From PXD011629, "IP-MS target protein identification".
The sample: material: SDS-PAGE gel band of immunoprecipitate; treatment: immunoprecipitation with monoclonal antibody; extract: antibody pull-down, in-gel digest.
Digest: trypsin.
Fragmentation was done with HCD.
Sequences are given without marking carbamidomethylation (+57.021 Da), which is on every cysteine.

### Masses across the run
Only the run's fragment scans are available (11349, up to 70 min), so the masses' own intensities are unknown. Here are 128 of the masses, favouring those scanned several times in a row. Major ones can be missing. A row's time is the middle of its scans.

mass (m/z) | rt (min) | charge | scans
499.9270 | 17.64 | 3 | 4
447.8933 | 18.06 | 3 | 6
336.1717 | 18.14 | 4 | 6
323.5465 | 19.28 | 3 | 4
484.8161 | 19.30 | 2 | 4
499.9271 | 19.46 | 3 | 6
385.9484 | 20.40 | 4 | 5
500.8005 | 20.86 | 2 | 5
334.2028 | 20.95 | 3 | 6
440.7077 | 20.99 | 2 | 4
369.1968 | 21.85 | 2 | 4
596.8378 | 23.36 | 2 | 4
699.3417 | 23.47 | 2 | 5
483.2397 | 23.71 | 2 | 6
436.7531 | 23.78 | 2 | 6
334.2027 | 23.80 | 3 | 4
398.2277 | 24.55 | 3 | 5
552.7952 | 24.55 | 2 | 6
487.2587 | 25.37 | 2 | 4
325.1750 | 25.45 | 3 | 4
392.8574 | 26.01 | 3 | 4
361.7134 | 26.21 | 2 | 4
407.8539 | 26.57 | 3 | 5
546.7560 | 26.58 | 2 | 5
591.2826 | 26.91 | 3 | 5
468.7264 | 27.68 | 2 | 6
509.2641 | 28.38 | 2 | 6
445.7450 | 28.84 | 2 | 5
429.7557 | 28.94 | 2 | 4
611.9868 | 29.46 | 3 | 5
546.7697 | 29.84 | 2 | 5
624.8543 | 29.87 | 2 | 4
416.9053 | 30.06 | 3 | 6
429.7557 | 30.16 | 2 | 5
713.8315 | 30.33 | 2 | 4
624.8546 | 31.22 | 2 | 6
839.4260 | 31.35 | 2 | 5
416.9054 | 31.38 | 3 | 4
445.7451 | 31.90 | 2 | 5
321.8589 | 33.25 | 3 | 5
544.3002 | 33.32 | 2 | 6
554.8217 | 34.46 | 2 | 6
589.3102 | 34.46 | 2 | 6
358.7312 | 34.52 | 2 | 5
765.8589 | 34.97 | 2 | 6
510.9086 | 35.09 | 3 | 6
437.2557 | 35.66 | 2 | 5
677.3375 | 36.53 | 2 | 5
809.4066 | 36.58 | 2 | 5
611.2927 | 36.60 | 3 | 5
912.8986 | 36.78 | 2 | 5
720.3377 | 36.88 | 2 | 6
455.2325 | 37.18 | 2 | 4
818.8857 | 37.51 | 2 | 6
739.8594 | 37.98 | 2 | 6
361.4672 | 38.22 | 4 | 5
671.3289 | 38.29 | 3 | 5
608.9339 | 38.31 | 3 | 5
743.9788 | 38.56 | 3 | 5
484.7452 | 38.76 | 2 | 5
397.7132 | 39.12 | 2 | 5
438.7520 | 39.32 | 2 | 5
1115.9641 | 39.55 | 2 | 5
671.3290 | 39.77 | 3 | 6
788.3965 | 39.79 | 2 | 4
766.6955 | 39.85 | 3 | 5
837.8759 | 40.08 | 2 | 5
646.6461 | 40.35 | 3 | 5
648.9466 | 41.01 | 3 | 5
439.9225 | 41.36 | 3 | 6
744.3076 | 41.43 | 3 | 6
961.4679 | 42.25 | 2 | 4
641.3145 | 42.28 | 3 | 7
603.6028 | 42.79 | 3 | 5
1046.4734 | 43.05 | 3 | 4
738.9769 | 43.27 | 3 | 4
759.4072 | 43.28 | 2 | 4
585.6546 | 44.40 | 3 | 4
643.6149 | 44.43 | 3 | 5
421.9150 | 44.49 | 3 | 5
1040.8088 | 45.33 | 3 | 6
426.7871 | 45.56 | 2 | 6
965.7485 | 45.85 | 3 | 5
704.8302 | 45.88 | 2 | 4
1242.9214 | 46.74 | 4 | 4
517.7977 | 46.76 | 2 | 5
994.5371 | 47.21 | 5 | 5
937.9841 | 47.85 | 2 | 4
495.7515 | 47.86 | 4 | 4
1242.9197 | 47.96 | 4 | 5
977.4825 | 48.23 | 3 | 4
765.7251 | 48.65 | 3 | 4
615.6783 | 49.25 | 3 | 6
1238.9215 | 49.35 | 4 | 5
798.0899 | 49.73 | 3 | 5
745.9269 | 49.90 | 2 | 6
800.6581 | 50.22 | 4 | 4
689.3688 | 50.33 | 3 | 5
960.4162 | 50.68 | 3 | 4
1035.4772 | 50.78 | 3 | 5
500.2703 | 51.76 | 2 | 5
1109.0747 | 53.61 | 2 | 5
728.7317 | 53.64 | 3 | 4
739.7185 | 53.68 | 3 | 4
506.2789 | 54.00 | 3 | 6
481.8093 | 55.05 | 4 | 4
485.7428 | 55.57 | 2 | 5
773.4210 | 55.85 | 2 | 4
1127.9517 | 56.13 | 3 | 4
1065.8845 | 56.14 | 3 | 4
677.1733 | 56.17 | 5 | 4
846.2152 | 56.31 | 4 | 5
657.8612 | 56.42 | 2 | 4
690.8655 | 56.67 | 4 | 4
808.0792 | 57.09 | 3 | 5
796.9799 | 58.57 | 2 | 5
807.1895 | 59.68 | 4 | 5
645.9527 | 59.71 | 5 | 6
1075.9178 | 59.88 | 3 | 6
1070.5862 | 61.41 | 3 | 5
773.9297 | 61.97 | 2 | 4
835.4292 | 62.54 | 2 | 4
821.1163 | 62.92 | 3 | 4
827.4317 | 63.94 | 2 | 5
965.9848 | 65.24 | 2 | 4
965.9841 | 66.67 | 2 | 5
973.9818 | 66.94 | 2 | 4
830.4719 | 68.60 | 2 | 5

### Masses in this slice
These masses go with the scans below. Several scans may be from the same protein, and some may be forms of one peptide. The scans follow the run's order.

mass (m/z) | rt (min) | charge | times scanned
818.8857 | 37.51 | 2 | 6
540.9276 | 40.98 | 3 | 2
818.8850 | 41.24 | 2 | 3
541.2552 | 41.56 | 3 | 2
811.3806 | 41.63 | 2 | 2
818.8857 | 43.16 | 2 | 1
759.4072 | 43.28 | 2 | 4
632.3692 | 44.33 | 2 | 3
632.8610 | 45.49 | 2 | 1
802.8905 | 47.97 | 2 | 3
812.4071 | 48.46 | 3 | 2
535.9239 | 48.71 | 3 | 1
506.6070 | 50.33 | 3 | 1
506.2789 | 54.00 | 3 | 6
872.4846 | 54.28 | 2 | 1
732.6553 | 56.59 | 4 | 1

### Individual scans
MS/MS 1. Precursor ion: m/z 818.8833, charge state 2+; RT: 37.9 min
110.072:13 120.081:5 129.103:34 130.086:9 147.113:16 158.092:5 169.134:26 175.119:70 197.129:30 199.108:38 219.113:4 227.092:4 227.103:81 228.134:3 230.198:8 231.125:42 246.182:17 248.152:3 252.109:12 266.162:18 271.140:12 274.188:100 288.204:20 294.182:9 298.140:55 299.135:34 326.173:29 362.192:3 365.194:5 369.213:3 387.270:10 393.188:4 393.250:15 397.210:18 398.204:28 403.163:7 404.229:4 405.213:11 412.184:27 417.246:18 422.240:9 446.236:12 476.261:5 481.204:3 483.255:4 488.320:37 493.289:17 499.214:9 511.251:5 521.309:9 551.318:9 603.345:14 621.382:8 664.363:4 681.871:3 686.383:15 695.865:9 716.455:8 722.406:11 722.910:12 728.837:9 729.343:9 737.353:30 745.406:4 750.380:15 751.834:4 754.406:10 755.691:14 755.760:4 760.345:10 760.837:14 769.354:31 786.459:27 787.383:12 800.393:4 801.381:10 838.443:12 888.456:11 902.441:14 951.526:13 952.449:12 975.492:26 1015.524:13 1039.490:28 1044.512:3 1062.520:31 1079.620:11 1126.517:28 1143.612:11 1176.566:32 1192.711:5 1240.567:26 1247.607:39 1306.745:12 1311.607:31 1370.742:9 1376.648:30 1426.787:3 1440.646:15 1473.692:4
Ions assigned: 175.119 y_1, 288.204 y_2, 387.270 y_3, 488.320 y_4, 603.345 y_5, 750.380 y_6, 952.449 y_7, 1039.490 y_8, 1126.517 y_9, 1240.567 y_10, 1311.607 y_11, 1440.646 y_12, 769.354 y_13^2, 197.129 b_2, 326.173 b_3, 397.210 b_4, 511.251 b_5, 158.092 y_1-NH3, 686.383 y_6-CH4SO, 888.456 y_7-CH4SO, 975.492 y_8-CH4SO, 1062.520 y_9-CH4SO, 1176.566 y_10-CH4SO, 1247.607 y_11-CH4SO, 1376.648 y_12-CH4SO, 1473.692 y_13-CH4SO, 737.353 y_13-CH4SO^2, 760.345 y_13-H2O^2, 760.837 y_13-NH3^2, 169.134 a_2, 369.213 a_4, 483.255 a_5, 298.140 int PEA, 412.184 int PEAN, 499.214 int PEANS
Top candidate: VPEANSSW[Oxidation]M[Oxidation]DTVIR
ID confidence: 90%

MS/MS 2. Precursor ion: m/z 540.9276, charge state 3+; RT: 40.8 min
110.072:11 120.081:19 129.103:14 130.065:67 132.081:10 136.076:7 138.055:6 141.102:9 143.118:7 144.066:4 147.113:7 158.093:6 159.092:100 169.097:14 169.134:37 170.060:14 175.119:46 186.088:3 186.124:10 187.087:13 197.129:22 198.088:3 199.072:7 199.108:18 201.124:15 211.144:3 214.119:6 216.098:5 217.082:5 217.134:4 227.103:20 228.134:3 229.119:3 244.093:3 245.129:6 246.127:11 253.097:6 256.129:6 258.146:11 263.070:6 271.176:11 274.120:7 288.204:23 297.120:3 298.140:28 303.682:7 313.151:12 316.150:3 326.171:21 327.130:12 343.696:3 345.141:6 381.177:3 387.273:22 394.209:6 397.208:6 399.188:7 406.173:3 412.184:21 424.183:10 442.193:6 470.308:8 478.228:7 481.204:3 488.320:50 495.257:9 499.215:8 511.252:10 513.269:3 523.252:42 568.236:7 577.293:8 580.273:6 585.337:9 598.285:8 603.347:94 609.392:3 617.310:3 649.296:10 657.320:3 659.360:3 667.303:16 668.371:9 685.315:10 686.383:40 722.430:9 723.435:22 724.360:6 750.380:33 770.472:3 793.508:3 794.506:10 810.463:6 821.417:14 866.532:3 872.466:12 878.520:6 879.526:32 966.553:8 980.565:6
Relative to scan 1, this peptide measures about 15.99 Da lighter. Recurring here: scan 1's b_4, b_5, y_1, y_2, y_3, y_4, y_5 and y_6.
Ions assigned: 175.119 y_1, 288.204 y_2, 387.273 y_3, 488.320 y_4, 603.347 y_5, 750.380 y_6, 197.129 b_2, 326.171 b_3, 397.208 b_4, 511.252 b_5, 598.285 b_6, 685.315 b_7, 158.093 y_1-NH3, 271.176 y_2-NH3, 470.308 y_4-H2O, 585.337 y_5-H2O, 686.383 y_6-CH4SO, 872.466 y_7-CH4SO, 580.273 b_6-H2O, 667.303 b_7-H2O, 169.134 a_2, 657.320 a_7, 186.088 int AN, 199.072 int DT-H2O, 199.108 int PE-CO, 201.124 int TV, 217.082 int DT, 227.103 int PE, 263.070 int M[Oxidation]D, 274.120 int SW, 298.140 int PEA, 316.150 int DTV, 412.184 int PEAN, 499.215 int PEANS, 159.092 Imm-W
Top candidate: VPEANSSWM[Oxidation]DTVIR
ID confidence: 99%

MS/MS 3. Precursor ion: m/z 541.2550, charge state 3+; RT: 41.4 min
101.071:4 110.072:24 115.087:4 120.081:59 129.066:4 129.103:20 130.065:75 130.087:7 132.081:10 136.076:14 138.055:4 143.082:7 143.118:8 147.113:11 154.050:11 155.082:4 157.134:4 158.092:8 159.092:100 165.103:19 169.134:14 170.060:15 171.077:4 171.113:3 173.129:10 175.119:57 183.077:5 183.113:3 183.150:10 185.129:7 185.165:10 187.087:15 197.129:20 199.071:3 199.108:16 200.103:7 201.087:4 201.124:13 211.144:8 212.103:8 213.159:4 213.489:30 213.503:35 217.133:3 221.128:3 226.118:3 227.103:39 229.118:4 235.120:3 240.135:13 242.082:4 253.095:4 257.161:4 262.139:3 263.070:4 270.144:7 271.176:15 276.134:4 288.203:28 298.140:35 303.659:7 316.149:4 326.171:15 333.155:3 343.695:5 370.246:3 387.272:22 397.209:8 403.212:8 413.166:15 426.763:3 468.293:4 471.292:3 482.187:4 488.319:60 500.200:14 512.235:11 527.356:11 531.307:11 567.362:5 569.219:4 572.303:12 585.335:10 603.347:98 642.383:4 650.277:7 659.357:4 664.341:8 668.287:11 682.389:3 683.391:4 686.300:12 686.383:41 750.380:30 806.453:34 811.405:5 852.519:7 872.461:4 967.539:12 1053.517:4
Against scan 2, this peptide measures about 0.98 Da heavier. Recurring here: scan 2's b_3, b_4, y_1, y_2, y_3, y_4, y_5 and y_6. Shifted by that mass: scan 2's b_5 to 512.235, b_7 to 686.300.
Ions assigned: 175.119 y_1, 288.203 y_2, 387.272 y_3, 488.319 y_4, 603.347 y_5, 750.380 y_6, 197.129 b_2, 326.171 b_3, 397.209 b_4, 512.235 b_5, 686.300 b_7, 158.092 y_1-NH3, 271.176 y_2-NH3, 370.246 y_3-NH3, 471.292 y_4-NH3, 585.335 y_5-H2O, 686.383 y_6-CH4SO, 872.461 y_7-CH4SO, 668.287 b_7-H2O, 169.134 a_2, 298.140 int PEA, 316.149 int DTV, 413.166 int PEAN[Deamidated], 500.200 int PEAN[Deamidated]S, 159.092 Imm-W
Top candidate: VPEAN[Deamidated]SSWM[Oxidation]DTVIR
ID confidence: 98%

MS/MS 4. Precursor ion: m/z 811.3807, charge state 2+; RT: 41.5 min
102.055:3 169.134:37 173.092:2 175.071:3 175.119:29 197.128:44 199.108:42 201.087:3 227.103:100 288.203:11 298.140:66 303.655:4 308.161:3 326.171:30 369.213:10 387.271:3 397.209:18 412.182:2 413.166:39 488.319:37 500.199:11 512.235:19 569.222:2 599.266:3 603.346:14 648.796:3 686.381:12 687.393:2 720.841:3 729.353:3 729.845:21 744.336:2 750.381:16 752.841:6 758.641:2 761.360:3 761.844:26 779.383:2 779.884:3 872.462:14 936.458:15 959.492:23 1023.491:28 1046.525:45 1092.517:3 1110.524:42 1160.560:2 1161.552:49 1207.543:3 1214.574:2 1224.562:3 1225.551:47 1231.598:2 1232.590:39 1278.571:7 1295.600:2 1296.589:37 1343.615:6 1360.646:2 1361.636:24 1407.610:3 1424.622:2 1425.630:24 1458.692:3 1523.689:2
Same neutral mass as scan 3, at another charge and at about the same time. The peaks in common include scan 3's b_4, b_5, y_1, y_2, y_3, y_4, y_5 and y_6.
Ions assigned: 175.119 y_1, 288.203 y_2, 387.271 y_3, 488.319 y_4, 603.346 y_5, 750.381 y_6, 936.458 y_7, 1023.491 y_8, 1110.524 y_9, 1225.551 y_10, 1296.589 y_11, 648.796 y_11^2, 1425.630 y_12, 761.844 y_13^2, 197.128 b_2, 326.171 b_3, 397.209 b_4, 512.235 b_5, 599.266 b_6, 686.381 y_6-CH4SO, 872.462 y_7-CH4SO, 959.492 y_8-CH4SO, 1046.525 y_9-CH4SO, 1092.517 y_9-H2O, 1161.552 y_10-CH4SO, 1207.543 y_10-H2O, 1232.590 y_11-CH4SO, 1278.571 y_11-H2O, 1361.636 y_12-CH4SO, 1407.610 y_12-H2O, 1458.692 y_13-CH4SO, 729.845 y_13-CH4SO^2, 752.841 y_13-H2O^2, 308.161 b_3-H2O, 169.134 a_2, 369.213 a_4, 779.383 p-CH4SO^2, 173.092 int EA-CO, 175.071 int SS, 199.108 int PE-CO, 201.087 int EA, 227.103 int PE, 298.140 int PEA, 413.166 int PEAN[Deamidated], 500.199 int PEAN[Deamidated]S, 102.055 Imm-E, 779.884 p-CH4SO^2+i
Top candidate: VPEAN[Deamidated]SSWM[Oxidation]DTVIR
ID confidence: 99%

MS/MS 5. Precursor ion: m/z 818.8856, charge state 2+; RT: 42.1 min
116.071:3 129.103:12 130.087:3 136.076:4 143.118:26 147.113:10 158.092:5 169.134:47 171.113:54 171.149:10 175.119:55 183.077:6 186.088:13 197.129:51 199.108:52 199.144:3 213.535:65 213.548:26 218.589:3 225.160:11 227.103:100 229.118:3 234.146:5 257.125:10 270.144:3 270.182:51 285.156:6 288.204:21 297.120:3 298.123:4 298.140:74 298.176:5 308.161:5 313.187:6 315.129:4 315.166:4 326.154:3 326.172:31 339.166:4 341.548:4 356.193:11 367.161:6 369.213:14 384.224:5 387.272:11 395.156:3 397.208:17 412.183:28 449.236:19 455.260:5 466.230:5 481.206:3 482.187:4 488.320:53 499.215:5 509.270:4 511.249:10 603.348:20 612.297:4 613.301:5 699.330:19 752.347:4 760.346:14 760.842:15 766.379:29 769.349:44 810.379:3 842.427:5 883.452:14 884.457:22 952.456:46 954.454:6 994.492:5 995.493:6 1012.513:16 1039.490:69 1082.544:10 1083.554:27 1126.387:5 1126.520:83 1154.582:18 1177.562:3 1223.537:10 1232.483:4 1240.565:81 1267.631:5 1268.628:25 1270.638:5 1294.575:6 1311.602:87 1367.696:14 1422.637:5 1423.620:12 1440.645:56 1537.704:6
Same precursor as scan 1, but 4 min later. A modification may sit on another residue here, which would move the fragments between the two sites. Recurring here: that scan's y_5, y_7, y_8, y_9, y_10, y_11, y_12 and y_13^2.
Ions assigned: 175.119 y_1, 288.204 y_2, 387.272 y_3, 488.320 y_4, 603.348 y_5, 766.379 y_6, 952.456 y_7, 1039.490 y_8, 1126.520 y_9, 1240.565 y_10, 1311.602 y_11, 1440.645 y_12, 1537.704 y_13, 769.349 y_13^2, 197.129 b_2, 326.172 b_3, 397.208 b_4, 511.249 b_5, 158.092 y_1-NH3, 1223.537 y_10-NH3, 1294.575 y_11-NH3, 1422.637 y_12-H2O, 1423.620 y_12-NH3, 760.346 y_13-H2O^2, 760.842 y_13-NH3^2, 308.161 b_3-H2O, 1232.483 b_11-H2O, 169.134 a_2, 298.176 a_3, 369.213 a_4, 810.379 p-NH3^2, 186.088 int AN, 199.108 int PE-CO, 227.103 int PE, 297.120 int EAN-H2O, 298.140 int PEA, 315.129 int EAN, 412.183 int PEAN, 499.215 int PEANS
Top candidate: VPEANSSWM[Dioxidation]DTVIR
ID confidence: 90%

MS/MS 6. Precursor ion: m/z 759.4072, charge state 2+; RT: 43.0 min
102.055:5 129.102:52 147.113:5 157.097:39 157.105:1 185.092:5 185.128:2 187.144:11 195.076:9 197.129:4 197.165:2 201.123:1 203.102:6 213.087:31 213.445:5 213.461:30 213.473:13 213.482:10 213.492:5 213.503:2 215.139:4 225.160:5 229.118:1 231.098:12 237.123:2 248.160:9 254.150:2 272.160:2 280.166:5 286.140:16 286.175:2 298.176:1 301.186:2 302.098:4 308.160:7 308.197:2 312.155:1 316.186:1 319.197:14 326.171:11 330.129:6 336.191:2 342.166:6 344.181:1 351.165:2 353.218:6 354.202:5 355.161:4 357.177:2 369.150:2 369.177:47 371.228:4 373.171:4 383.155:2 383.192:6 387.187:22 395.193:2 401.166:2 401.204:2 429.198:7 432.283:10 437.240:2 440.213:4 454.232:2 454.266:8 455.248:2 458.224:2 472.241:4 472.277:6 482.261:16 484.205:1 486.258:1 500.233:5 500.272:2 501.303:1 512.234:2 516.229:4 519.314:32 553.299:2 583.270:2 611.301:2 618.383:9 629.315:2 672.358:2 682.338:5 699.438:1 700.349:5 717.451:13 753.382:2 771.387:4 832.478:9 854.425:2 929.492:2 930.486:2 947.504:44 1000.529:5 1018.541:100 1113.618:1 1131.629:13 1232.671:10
Ions assigned: 147.113 y_1, 248.160 y_2, 319.197 y_3, 432.283 y_4, 519.314 y_5, 618.383 y_6, 717.451 y_7, 832.478 y_8, 947.504 y_9, 1018.541 y_10, 1131.629 y_11, 1232.671 y_12, 157.097 b_2, 286.140 b_3, 387.187 b_4, 500.272 b_5, 301.186 y_3-H2O, 501.303 y_5-H2O, 699.438 y_7-H2O, 929.492 y_9-H2O, 930.486 y_9-NH3, 1000.529 y_10-H2O, 1113.618 y_11-H2O, 672.358 y_13-H2O^2, 369.177 b_4-H2O, 482.261 b_5-H2O, 553.299 b_6-H2O, 129.102 a_2, 472.277 a_5, 185.128 int IA, 187.144 int TI-CO, 197.129 int TI-H2O, 201.123 int SL, 203.102 int ET-CO, 213.087 int ET-H2O, 215.139 int TI, 229.118 int VE, 231.098 int ET, 254.150 int SLA-H2O, 272.160 int SLA, 286.175 int TIA, 302.098 int AN[Deamidated]D, 326.171 int ETI-H2O, 330.129 int N[Deamidated]DV, 344.181 int ETI, 371.228 int VSLA, 401.166 int AN[Deamidated]DV, 401.204 int TIAN[Deamidated], 429.198 int N[Deamidated]DVV, 102.055 Imm-E
Top candidate: GVETIAN[Deamidated]DVVSLATK
ID confidence: 99%

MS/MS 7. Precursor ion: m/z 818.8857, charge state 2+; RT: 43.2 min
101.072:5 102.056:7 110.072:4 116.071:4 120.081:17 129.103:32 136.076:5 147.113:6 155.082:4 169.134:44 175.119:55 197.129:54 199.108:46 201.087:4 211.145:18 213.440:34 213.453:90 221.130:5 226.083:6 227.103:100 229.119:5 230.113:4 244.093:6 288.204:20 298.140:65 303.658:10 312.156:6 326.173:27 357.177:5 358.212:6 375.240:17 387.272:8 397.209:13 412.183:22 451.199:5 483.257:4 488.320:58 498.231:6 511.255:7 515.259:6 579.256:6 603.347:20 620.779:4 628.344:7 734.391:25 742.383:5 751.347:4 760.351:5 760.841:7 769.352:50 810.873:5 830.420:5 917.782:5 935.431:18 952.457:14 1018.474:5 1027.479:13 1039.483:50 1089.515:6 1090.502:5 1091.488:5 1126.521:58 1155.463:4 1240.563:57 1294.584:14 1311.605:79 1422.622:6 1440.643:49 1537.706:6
Same precursor as scan 5. A modification may sit on another residue here, which would move the fragments between the two sites. The peaks in common include that scan's y_7, y_8, y_9, y_10, y_11, y_12, y_13 and y_13^2.
Ions assigned: 175.119 y_1, 288.204 y_2, 387.272 y_3, 488.320 y_4, 603.347 y_5, 734.391 y_6, 952.457 y_7, 1039.483 y_8, 1126.521 y_9, 1240.563 y_10, 1311.605 y_11, 1440.643 y_12, 1537.706 y_13, 769.352 y_13^2, 197.129 b_2, 326.173 b_3, 397.209 b_4, 511.255 b_5, 935.431 y_7-NH3, 1294.584 y_11-NH3, 1422.622 y_12-H2O, 760.351 y_13-H2O^2, 760.841 y_13-NH3^2, 169.134 a_2, 483.257 a_5, 199.108 int PE-CO, 201.087 int EA, 227.103 int PE, 298.140 int PEA, 412.183 int PEAN, 102.056 Imm-E
Top candidate: VPEANSSW[Dioxidation]MDTVIR
ID confidence: 90%

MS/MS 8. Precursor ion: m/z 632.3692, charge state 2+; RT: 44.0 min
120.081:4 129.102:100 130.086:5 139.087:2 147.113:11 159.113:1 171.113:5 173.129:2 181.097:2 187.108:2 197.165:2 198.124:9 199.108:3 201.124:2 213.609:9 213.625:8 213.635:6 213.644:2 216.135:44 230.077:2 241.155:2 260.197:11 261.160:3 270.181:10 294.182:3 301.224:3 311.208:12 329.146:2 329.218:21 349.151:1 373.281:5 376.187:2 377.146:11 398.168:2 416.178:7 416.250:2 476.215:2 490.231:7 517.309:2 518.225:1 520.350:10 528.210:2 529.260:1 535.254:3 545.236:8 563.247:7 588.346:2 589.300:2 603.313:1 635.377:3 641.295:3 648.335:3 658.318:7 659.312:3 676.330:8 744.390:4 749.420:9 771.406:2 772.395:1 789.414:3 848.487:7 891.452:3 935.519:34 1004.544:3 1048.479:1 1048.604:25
Ions assigned: 147.113 y_1, 260.197 y_2, 373.281 y_3, 520.350 y_4, 635.377 y_5, 749.420 y_6, 848.487 y_7, 935.519 y_8, 1048.604 y_9, 216.135 b_2, 329.218 b_3, 416.250 b_4, 744.390 b_7, 891.452 b_8, 1004.544 b_9, 129.102 y_1-H2O, 130.086 y_1-NH3, 198.124 b_2-H2O, 199.108 b_2-NH3, 311.208 b_3-H2O, 301.224 a_3, 159.113 int SV-CO, 173.129 int IS-CO, 187.108 int SV, 201.124 int IS, 230.077 int ND, 261.160 int FI, 329.146 int VND, 376.187 int DFI, 377.146 int NDF, 416.178 int SVND, 476.215 int VNDF, 490.231 int NDFI, 120.081 Imm-F
Top candidate: SKISVNDFIIK
ID confidence: 99%

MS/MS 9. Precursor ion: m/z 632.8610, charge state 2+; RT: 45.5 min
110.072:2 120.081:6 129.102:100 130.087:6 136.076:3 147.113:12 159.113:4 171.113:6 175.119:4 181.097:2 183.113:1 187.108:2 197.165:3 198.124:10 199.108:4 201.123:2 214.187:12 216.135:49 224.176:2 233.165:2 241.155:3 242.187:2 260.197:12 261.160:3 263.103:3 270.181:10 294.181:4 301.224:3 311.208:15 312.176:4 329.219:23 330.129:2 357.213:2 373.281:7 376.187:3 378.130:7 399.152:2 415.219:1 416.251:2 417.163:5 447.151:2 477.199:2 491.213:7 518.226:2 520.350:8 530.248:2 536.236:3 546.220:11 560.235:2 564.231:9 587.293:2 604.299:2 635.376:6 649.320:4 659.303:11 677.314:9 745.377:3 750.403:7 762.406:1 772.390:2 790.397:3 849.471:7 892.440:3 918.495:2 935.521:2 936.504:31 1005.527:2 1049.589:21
Compared with scan 8, this peptide measures about 0.98 Da heavier. Shared peaks include scan 8's b_2, b_3, b_4, y_1, y_2, y_3, y_4 and y_5. Moved by the same mass: scan 8's b_7 to 745.377, b_8 to 892.440, b_9 to 1005.527, y_6 to 750.403, y_7 to 849.471.
Ions assigned: 147.113 y_1, 260.197 y_2, 373.281 y_3, 520.350 y_4, 635.376 y_5, 750.403 y_6, 849.471 y_7, 936.504 y_8, 1049.589 y_9, 216.135 b_2, 329.219 b_3, 416.251 b_4, 745.377 b_7, 892.440 b_8, 1005.527 b_9, 129.102 y_1-H2O, 130.087 y_1-NH3, 242.187 y_2-H2O, 918.495 y_8-H2O, 198.124 b_2-H2O, 199.108 b_2-NH3, 311.208 b_3-H2O, 301.224 a_3, 159.113 int SV-CO, 183.113 int IS-H2O, 187.108 int SV, 201.123 int IS, 233.165 int FI-CO, 261.160 int FI, 263.103 int DF, 330.129 int VN[Deamidated]D, 376.187 int DFI, 378.130 int N[Deamidated]DF, 415.219 int ISVN[Deamidated], 417.163 int SVN[Deamidated]D, 477.199 int VN[Deamidated]DF, 491.213 int N[Deamidated]DFI, 120.081 Imm-F
Top candidate: SKISVN[Deamidated]DFIIK
ID confidence: 99%

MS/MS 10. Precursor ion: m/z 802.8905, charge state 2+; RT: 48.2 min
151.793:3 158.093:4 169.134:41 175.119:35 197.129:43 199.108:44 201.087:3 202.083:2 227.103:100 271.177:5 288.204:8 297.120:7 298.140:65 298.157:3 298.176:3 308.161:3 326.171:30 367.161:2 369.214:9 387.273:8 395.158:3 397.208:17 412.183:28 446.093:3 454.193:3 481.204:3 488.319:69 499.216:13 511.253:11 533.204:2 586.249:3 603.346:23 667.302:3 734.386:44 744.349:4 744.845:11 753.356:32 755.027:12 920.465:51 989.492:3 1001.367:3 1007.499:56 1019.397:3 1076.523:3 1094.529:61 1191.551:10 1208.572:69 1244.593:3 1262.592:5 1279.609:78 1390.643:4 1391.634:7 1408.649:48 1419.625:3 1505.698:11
Compared with scan 2, this peptide measures about 15.99 Da lighter. Shared peaks include scan 2's b_3, b_4, b_5, y_1, y_2, y_3, y_4 and y_5. Shifted by that mass: scan 2's y_6 to 734.386.
Ions assigned: 175.119 y_1, 288.204 y_2, 387.273 y_3, 488.319 y_4, 603.346 y_5, 734.386 y_6, 920.465 y_7, 1007.499 y_8, 1094.529 y_9, 1208.572 y_10, 1279.609 y_11, 1408.649 y_12, 1505.698 y_13, 753.356 y_13^2, 197.129 b_2, 326.171 b_3, 397.208 b_4, 511.253 b_5, 158.093 y_1-NH3, 271.177 y_2-NH3, 989.492 y_8-H2O, 1076.523 y_9-H2O, 1191.551 y_10-NH3, 1262.592 y_11-NH3, 1390.643 y_12-H2O, 1391.634 y_12-NH3, 744.349 y_13-H2O^2, 744.845 y_13-NH3^2, 308.161 b_3-H2O, 667.302 b_7-H2O, 169.134 a_2, 298.176 a_3, 369.214 a_4, 199.108 int PE-CO, 201.087 int EA, 202.083 int NS, 227.103 int PE, 298.140 int PEA, 412.183 int PEAN, 499.216 int PEANS, 586.249 int PEANSS
Top candidate: VPEANSSWMDTVIR
ID confidence: 99%

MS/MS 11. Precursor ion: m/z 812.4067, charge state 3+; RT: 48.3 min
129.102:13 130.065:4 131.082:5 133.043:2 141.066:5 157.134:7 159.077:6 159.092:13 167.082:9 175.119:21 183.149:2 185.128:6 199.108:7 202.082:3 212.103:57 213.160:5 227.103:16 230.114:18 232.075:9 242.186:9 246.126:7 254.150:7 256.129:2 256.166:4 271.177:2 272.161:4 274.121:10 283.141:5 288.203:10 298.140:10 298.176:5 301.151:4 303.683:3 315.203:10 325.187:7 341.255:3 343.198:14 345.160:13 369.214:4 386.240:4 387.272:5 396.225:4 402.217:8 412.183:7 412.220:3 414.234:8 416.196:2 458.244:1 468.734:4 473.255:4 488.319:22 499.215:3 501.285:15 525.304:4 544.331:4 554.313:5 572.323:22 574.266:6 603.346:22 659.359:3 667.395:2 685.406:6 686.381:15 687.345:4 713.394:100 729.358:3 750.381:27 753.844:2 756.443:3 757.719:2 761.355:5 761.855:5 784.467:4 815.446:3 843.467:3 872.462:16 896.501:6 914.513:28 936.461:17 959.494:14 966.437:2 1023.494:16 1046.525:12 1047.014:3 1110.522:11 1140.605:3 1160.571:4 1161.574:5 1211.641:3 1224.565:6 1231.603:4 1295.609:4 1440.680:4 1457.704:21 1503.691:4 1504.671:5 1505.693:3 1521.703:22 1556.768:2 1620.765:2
Against scan 1, the neutral mass is about 798.45 Da heavier. The peaks in common include scan 1's y_1, y_2, y_3, y_4, y_5 and y_6.
Ions assigned: 175.119 y_1, 288.203 y_2, 387.272 y_3, 488.319 y_4, 603.346 y_5, 750.381 y_6, 936.461 y_7, 468.734 y_7^2, 1023.494 y_8, 1110.522 y_9, 1224.565 y_10, 1295.609 y_11, 1521.703 y_13, 761.355 y_13^2, 1620.765 y_14, 1047.014 y_18^2, 159.077 b_2, 230.114 b_3, 343.198 b_4, 414.234 b_5, 574.266 b_6, 687.345 b_7, 815.446 b_8, 914.513 b_9, 1140.605 b_11, 1211.641 b_12, 271.177 y_2-NH3, 686.381 y_6-CH4SO, 872.462 y_7-CH4SO, 959.494 y_8-CH4SO, 1046.525 y_9-CH4SO, 1160.571 y_10-CH4SO, 1231.603 y_11-CH4SO, 1457.704 y_13-CH4SO, 1503.691 y_13-H2O, 1504.671 y_13-NH3, 729.358 y_13-CH4SO^2, 1556.768 y_14-CH4SO, 141.066 b_2-H2O, 212.103 b_3-H2O, 325.187 b_4-H2O, 396.225 b_5-H2O, 896.501 b_9-H2O, 131.082 a_2, 315.203 a_4, 386.240 a_5, 659.359 a_7, 157.134 int AL-CO, 185.128 int AL, 199.108 int PE-CO, 202.082 int NS, 213.160 int VI, 227.103 int PE, 232.075 int AC, 242.186 int LK, 246.126 int CL-CO, 254.150 int SAL-H2O, 256.166 int ALA, 272.161 int SAL, 274.121 int CL, 298.140 int PEA, 341.255 int LKV, 345.160 int LAC, 402.217 int CLK, 412.183 int PEAN, 416.196 int ALAC, 458.244 int LACL, 473.255 int ACLK, 499.215 int PEANS, 501.285 int CLKV, 133.043 Imm-C(cam), 159.092 Imm-W, 761.855 y_13^2+i, 1161.574 y_10-CH4SO+i
Top candidate: ASALACLKVPEANSSWM[Oxidation]DTVIR
ID confidence: 99%

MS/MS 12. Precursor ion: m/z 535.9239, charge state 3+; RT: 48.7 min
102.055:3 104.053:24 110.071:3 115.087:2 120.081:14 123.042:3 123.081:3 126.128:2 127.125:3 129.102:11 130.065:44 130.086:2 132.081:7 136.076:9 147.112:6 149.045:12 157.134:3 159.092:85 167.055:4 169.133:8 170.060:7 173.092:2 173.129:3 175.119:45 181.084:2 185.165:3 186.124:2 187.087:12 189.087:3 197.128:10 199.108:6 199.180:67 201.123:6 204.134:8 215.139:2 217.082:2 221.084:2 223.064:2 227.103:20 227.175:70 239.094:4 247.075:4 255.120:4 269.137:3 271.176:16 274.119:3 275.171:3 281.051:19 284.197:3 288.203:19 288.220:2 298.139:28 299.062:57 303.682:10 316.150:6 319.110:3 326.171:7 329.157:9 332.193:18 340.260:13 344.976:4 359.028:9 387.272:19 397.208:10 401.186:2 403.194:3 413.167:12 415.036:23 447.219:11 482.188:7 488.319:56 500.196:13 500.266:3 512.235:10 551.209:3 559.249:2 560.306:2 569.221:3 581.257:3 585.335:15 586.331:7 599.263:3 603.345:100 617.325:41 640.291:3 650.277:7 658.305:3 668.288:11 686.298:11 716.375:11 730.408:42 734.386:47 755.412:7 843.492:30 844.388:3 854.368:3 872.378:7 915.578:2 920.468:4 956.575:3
Compared with scan 10, this peptide measures about 0.98 Da heavier. Shared peaks include that scan's b_4, y_1, y_2, y_3, y_4, y_5, y_6 and y_7. Moved by the same mass: scan 10's b_5 to 512.235.
Ions assigned: 175.119 y_1, 288.203 y_2, 387.272 y_3, 488.319 y_4, 603.345 y_5, 734.386 y_6, 920.468 y_7, 197.128 b_2, 326.171 b_3, 397.208 b_4, 512.235 b_5, 599.263 b_6, 686.298 b_7, 872.378 b_8, 271.176 y_2-NH3, 585.335 y_5-H2O, 716.375 y_6-H2O, 581.257 b_6-H2O, 668.288 b_7-H2O, 854.368 b_8-H2O, 169.133 a_2, 658.305 a_7, 844.388 a_8, 173.129 int TV-CO, 189.087 int DT-CO, 199.108 int PE-CO, 201.123 int TV, 217.082 int DT, 227.103 int PE, 247.075 int MD, 274.119 int SW, 298.139 int PEA, 316.150 int DTV, 413.167 int PEAN[Deamidated], 500.196 int PEAN[Deamidated]S, 102.055 Imm-E, 104.053 Imm-M, 159.092 Imm-W
Top candidate: VPEAN[Deamidated]SSWMDTVIR
ID confidence: 99%

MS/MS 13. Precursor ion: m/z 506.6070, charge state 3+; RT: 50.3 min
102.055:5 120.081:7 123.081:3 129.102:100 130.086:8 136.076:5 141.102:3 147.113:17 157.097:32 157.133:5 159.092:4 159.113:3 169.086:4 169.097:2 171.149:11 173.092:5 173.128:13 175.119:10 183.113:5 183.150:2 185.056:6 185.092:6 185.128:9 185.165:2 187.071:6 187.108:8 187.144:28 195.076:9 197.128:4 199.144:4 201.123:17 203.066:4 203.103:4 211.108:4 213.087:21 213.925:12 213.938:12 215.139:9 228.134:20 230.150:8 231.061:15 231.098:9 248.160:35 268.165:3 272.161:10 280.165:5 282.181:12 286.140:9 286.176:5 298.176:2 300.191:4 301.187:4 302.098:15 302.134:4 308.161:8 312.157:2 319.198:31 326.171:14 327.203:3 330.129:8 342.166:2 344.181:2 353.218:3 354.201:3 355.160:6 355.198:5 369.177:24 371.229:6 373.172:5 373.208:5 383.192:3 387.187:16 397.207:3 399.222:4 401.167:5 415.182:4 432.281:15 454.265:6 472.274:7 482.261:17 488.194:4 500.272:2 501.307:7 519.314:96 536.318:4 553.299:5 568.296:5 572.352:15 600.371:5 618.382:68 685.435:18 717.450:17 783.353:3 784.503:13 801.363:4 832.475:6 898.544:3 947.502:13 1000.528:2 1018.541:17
The same neutral mass as scan 6, at another charge, but 7 min later. Recurring here: that scan's y_3, y_4, y_5, y_6, y_7, y_8, y_9 and y_10.
Ions assigned: 147.113 y_1, 248.160 y_2, 319.198 y_3, 432.281 y_4, 519.314 y_5, 618.382 y_6, 717.450 y_7, 832.475 y_8, 947.502 y_9, 1018.541 y_10, 157.097 b_2, 286.140 b_3, 387.187 b_4, 500.272 b_5, 801.363 b_8, 130.086 y_1-NH3, 230.150 y_2-H2O, 301.187 y_3-H2O, 501.307 y_5-H2O, 600.371 y_6-H2O, 1000.528 y_10-H2O, 369.177 b_4-H2O, 482.261 b_5-H2O, 553.299 b_6-H2O, 783.353 b_8-H2O, 129.102 a_2, 472.274 a_5, 157.133 int IA-CO, 159.113 int VS-CO, 169.097 int VS-H2O, 171.149 int VV-CO, 173.092 int AT, 173.128 int SL-CO, 183.113 int SL-H2O, 185.128 int IA, 187.071 int AN[Deamidated], 187.108 int VS, 187.144 int TI-CO, 197.128 int TI-H2O, 199.144 int VV, 201.123 int SL, 203.066 int N[Deamidated]D-CO, 203.103 int ET-CO, 213.087 int ET-H2O, 215.139 int TI, 231.061 int N[Deamidated]D, 231.098 int ET, 268.165 int TIA-H2O, 272.161 int SLA, 282.181 int VSL-H2O, 286.176 int TIA, 300.191 int VSL, 302.098 int AN[Deamidated]D, 326.171 int ETI-H2O, 330.129 int N[Deamidated]DV, 344.181 int ETI, 371.229 int VSLA, 373.208 int SLAT, 401.167 int AN[Deamidated]DV, 415.182 int IAN[Deamidated]D, 102.055 Imm-E
Top candidate: GVETIAN[Deamidated]DVVSLATK
ID confidence: 99%

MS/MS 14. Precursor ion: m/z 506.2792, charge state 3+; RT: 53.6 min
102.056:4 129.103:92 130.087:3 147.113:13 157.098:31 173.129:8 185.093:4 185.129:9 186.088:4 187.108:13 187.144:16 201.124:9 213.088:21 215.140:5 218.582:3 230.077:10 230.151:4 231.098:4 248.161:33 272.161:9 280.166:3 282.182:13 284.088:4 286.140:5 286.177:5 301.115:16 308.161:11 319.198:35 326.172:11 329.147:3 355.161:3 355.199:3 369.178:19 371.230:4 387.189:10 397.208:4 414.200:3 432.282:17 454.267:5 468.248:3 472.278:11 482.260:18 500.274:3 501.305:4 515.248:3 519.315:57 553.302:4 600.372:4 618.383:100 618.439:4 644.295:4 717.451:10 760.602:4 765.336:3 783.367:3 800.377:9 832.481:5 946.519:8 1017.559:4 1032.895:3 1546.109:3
Against scan 13, this peptide measures about 0.98 Da lighter. Recurring here: that scan's y_1, y_2, y_3, y_4, y_5, y_6, y_7 and y_8. Moved by the same mass: scan 13's b_8 to 800.377, y_9 to 946.519, y_10 to 1017.559.
Ions assigned: 147.113 y_1, 248.161 y_2, 319.198 y_3, 432.282 y_4, 519.315 y_5, 618.383 y_6, 717.451 y_7, 832.481 y_8, 946.519 y_9, 1017.559 y_10, 157.098 b_2, 286.140 b_3, 387.189 b_4, 500.274 b_5, 800.377 b_8, 130.087 y_1-NH3, 230.151 y_2-H2O, 501.305 y_5-H2O, 600.372 y_6-H2O, 369.178 b_4-H2O, 482.260 b_5-H2O, 553.302 b_6-H2O, 129.103 a_2, 472.278 a_5, 173.129 int SL-CO, 185.129 int IA, 186.088 int AN, 187.108 int VS, 187.144 int TI-CO, 201.124 int SL, 213.088 int ET-H2O, 215.140 int TI, 230.077 int ND, 231.098 int ET, 272.161 int SLA, 286.177 int TIA, 301.115 int AND, 329.147 int NDV, 371.230 int VSLA, 414.200 int IAND, 102.056 Imm-E
Top candidate: GVETIANDVVSLATK
ID confidence: 99%

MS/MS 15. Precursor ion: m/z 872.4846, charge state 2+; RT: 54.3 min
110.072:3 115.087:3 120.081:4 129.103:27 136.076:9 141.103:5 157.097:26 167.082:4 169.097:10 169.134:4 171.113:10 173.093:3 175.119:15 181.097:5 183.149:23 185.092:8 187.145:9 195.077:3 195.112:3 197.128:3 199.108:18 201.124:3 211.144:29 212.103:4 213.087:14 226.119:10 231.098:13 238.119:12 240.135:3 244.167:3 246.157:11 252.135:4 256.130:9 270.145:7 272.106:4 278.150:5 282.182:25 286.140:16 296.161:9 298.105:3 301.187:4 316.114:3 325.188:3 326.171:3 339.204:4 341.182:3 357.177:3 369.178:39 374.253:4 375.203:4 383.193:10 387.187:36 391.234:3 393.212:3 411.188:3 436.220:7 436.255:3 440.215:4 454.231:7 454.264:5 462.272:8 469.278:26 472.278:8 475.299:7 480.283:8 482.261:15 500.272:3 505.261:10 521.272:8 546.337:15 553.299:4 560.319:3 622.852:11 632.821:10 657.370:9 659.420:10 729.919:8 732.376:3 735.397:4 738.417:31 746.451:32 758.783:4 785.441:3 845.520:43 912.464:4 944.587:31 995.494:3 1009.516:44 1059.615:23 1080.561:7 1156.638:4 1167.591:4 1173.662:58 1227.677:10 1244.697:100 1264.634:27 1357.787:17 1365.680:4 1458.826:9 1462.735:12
Relative to scan 14, this peptide measures about 227.14 Da heavier. The peaks in common include scan 14's b_2, b_3, b_4 and b_5. Shifted by that mass: scan 14's y_1 to 374.253 (y_3 here), y_2 to 475.299 (y_4 here), y_3 to 546.337 (y_5 here), y_4 to 659.420 (y_6 here), y_5 to 746.451 (y_7 here).
Ions assigned: 175.119 y_1, 246.157 y_2, 374.253 y_3, 475.299 y_4, 546.337 y_5, 659.420 y_6, 746.451 y_7, 845.520 y_8, 944.587 y_9, 1059.615 y_10, 1173.662 y_11, 1244.697 y_12, 622.852 y_12^2, 1357.787 y_13, 1458.826 y_14, 729.919 y_14^2, 157.097 b_2, 286.140 b_3, 387.187 b_4, 500.272 b_5, 1156.638 y_11-NH3, 1227.677 y_12-NH3, 369.178 b_4-H2O, 482.261 b_5-H2O, 553.299 b_6-H2O, 129.103 a_2, 472.278 a_5, 173.093 int AT, 201.124 int SL, 213.087 int ET-H2O, 231.098 int ET, 301.187 int ATK
Top candidate: GVETIANDVVSLATKAR
ID confidence: 99%

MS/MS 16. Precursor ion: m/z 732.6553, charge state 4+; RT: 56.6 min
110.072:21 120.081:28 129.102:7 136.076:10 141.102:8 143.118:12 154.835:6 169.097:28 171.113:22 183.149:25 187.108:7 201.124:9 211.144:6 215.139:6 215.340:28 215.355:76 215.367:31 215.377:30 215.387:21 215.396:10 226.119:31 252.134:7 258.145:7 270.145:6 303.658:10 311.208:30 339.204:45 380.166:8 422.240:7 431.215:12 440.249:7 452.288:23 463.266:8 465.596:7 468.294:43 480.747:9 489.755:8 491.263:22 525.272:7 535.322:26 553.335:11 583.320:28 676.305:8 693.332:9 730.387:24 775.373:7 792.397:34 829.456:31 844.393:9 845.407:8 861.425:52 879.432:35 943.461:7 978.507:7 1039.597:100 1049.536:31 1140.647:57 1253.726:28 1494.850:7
Ions assigned: 468.294 y_4, 583.320 y_5, 730.387 y_6, 829.456 y_7, 1039.597 y_9, 1140.647 y_10, 1253.726 y_11, 1494.850 y_14, 380.166 b_3, 693.332 b_6, 792.397 b_7, 879.432 b_8, 978.507 b_9, 489.755 b_9^2, 1049.536 b_10, 525.272 b_10^2, 129.102 y_1-H2O, 463.266 y_8-NH3^2, 676.305 b_6-NH3, 775.373 b_7-NH3, 861.425 b_8-H2O, 431.215 b_8-H2O^2, 480.747 b_9-H2O^2, 141.102 int PA-CO, 143.118 int VA-CO, 169.097 int PA, 171.113 int VA, 183.149 int PI-CO, 187.108 int VS, 211.144 int PI, 215.139 int IT, 226.119 int PAG, 252.134 int TPA-H2O, 258.145 int SVA, 270.145 int TPA, 339.204 int PAGL, 452.288 int PAGLI, 553.335 int PAGLIT, 110.072 Imm-H, 120.081 Imm-F
Top candidate: QNHVVDVSVAVSTPAGLITPIVFN[Deamidated]AHIK
ID confidence: 98%

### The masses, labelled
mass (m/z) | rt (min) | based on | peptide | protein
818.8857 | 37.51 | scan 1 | VPEANSSW[Oxidation]M[Oxidation]DTVIR | DLAT
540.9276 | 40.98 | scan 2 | VPEANSSWM[Oxidation]DTVIR | DLAT
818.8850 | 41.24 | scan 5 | VPEANSSWM[Dioxidation]DTVIR | DLAT
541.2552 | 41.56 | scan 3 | VPEAN[Deamidated]SSWM[Oxidation]DTVIR | DLAT
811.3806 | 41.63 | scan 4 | VPEAN[Deamidated]SSWM[Oxidation]DTVIR | DLAT
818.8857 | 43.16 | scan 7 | VPEANSSW[Dioxidation]MDTVIR | DLAT
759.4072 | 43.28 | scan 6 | GVETIAN[Deamidated]DVVSLATK | DLAT
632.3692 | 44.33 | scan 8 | SKISVNDFIIK | DLAT
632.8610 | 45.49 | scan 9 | SKISVN[Deamidated]DFIIK | DLAT
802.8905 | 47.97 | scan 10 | VPEANSSWMDTVIR | DLAT
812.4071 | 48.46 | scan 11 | ASALACLKVPEANSSWM[Oxidation]DTVIR | DLAT
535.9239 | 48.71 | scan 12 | VPEAN[Deamidated]SSWMDTVIR | DLAT
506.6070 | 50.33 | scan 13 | GVETIAN[Deamidated]DVVSLATK | DLAT
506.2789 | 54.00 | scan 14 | GVETIANDVVSLATK | DLAT
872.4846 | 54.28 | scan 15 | GVETIANDVVSLATKAR | DLAT
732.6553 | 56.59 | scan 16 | QNHVVDVSVAVSTPAGLITPIVFN[Deamidated]AHIK | DLAT

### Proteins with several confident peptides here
- Scans 1, 2, 3, 4, 5, 6, 7, 8, 9, 10, 11, 12, 13, 14, 15 and 16: 6 peptides of Dihydrolipoyllysine-residue acetyltransferase component of pyruvate dehydrogenase complex, mitochondrial (DLAT, P10515, Homo sapiens). These scans cover residues 472-549 of its 647 residues.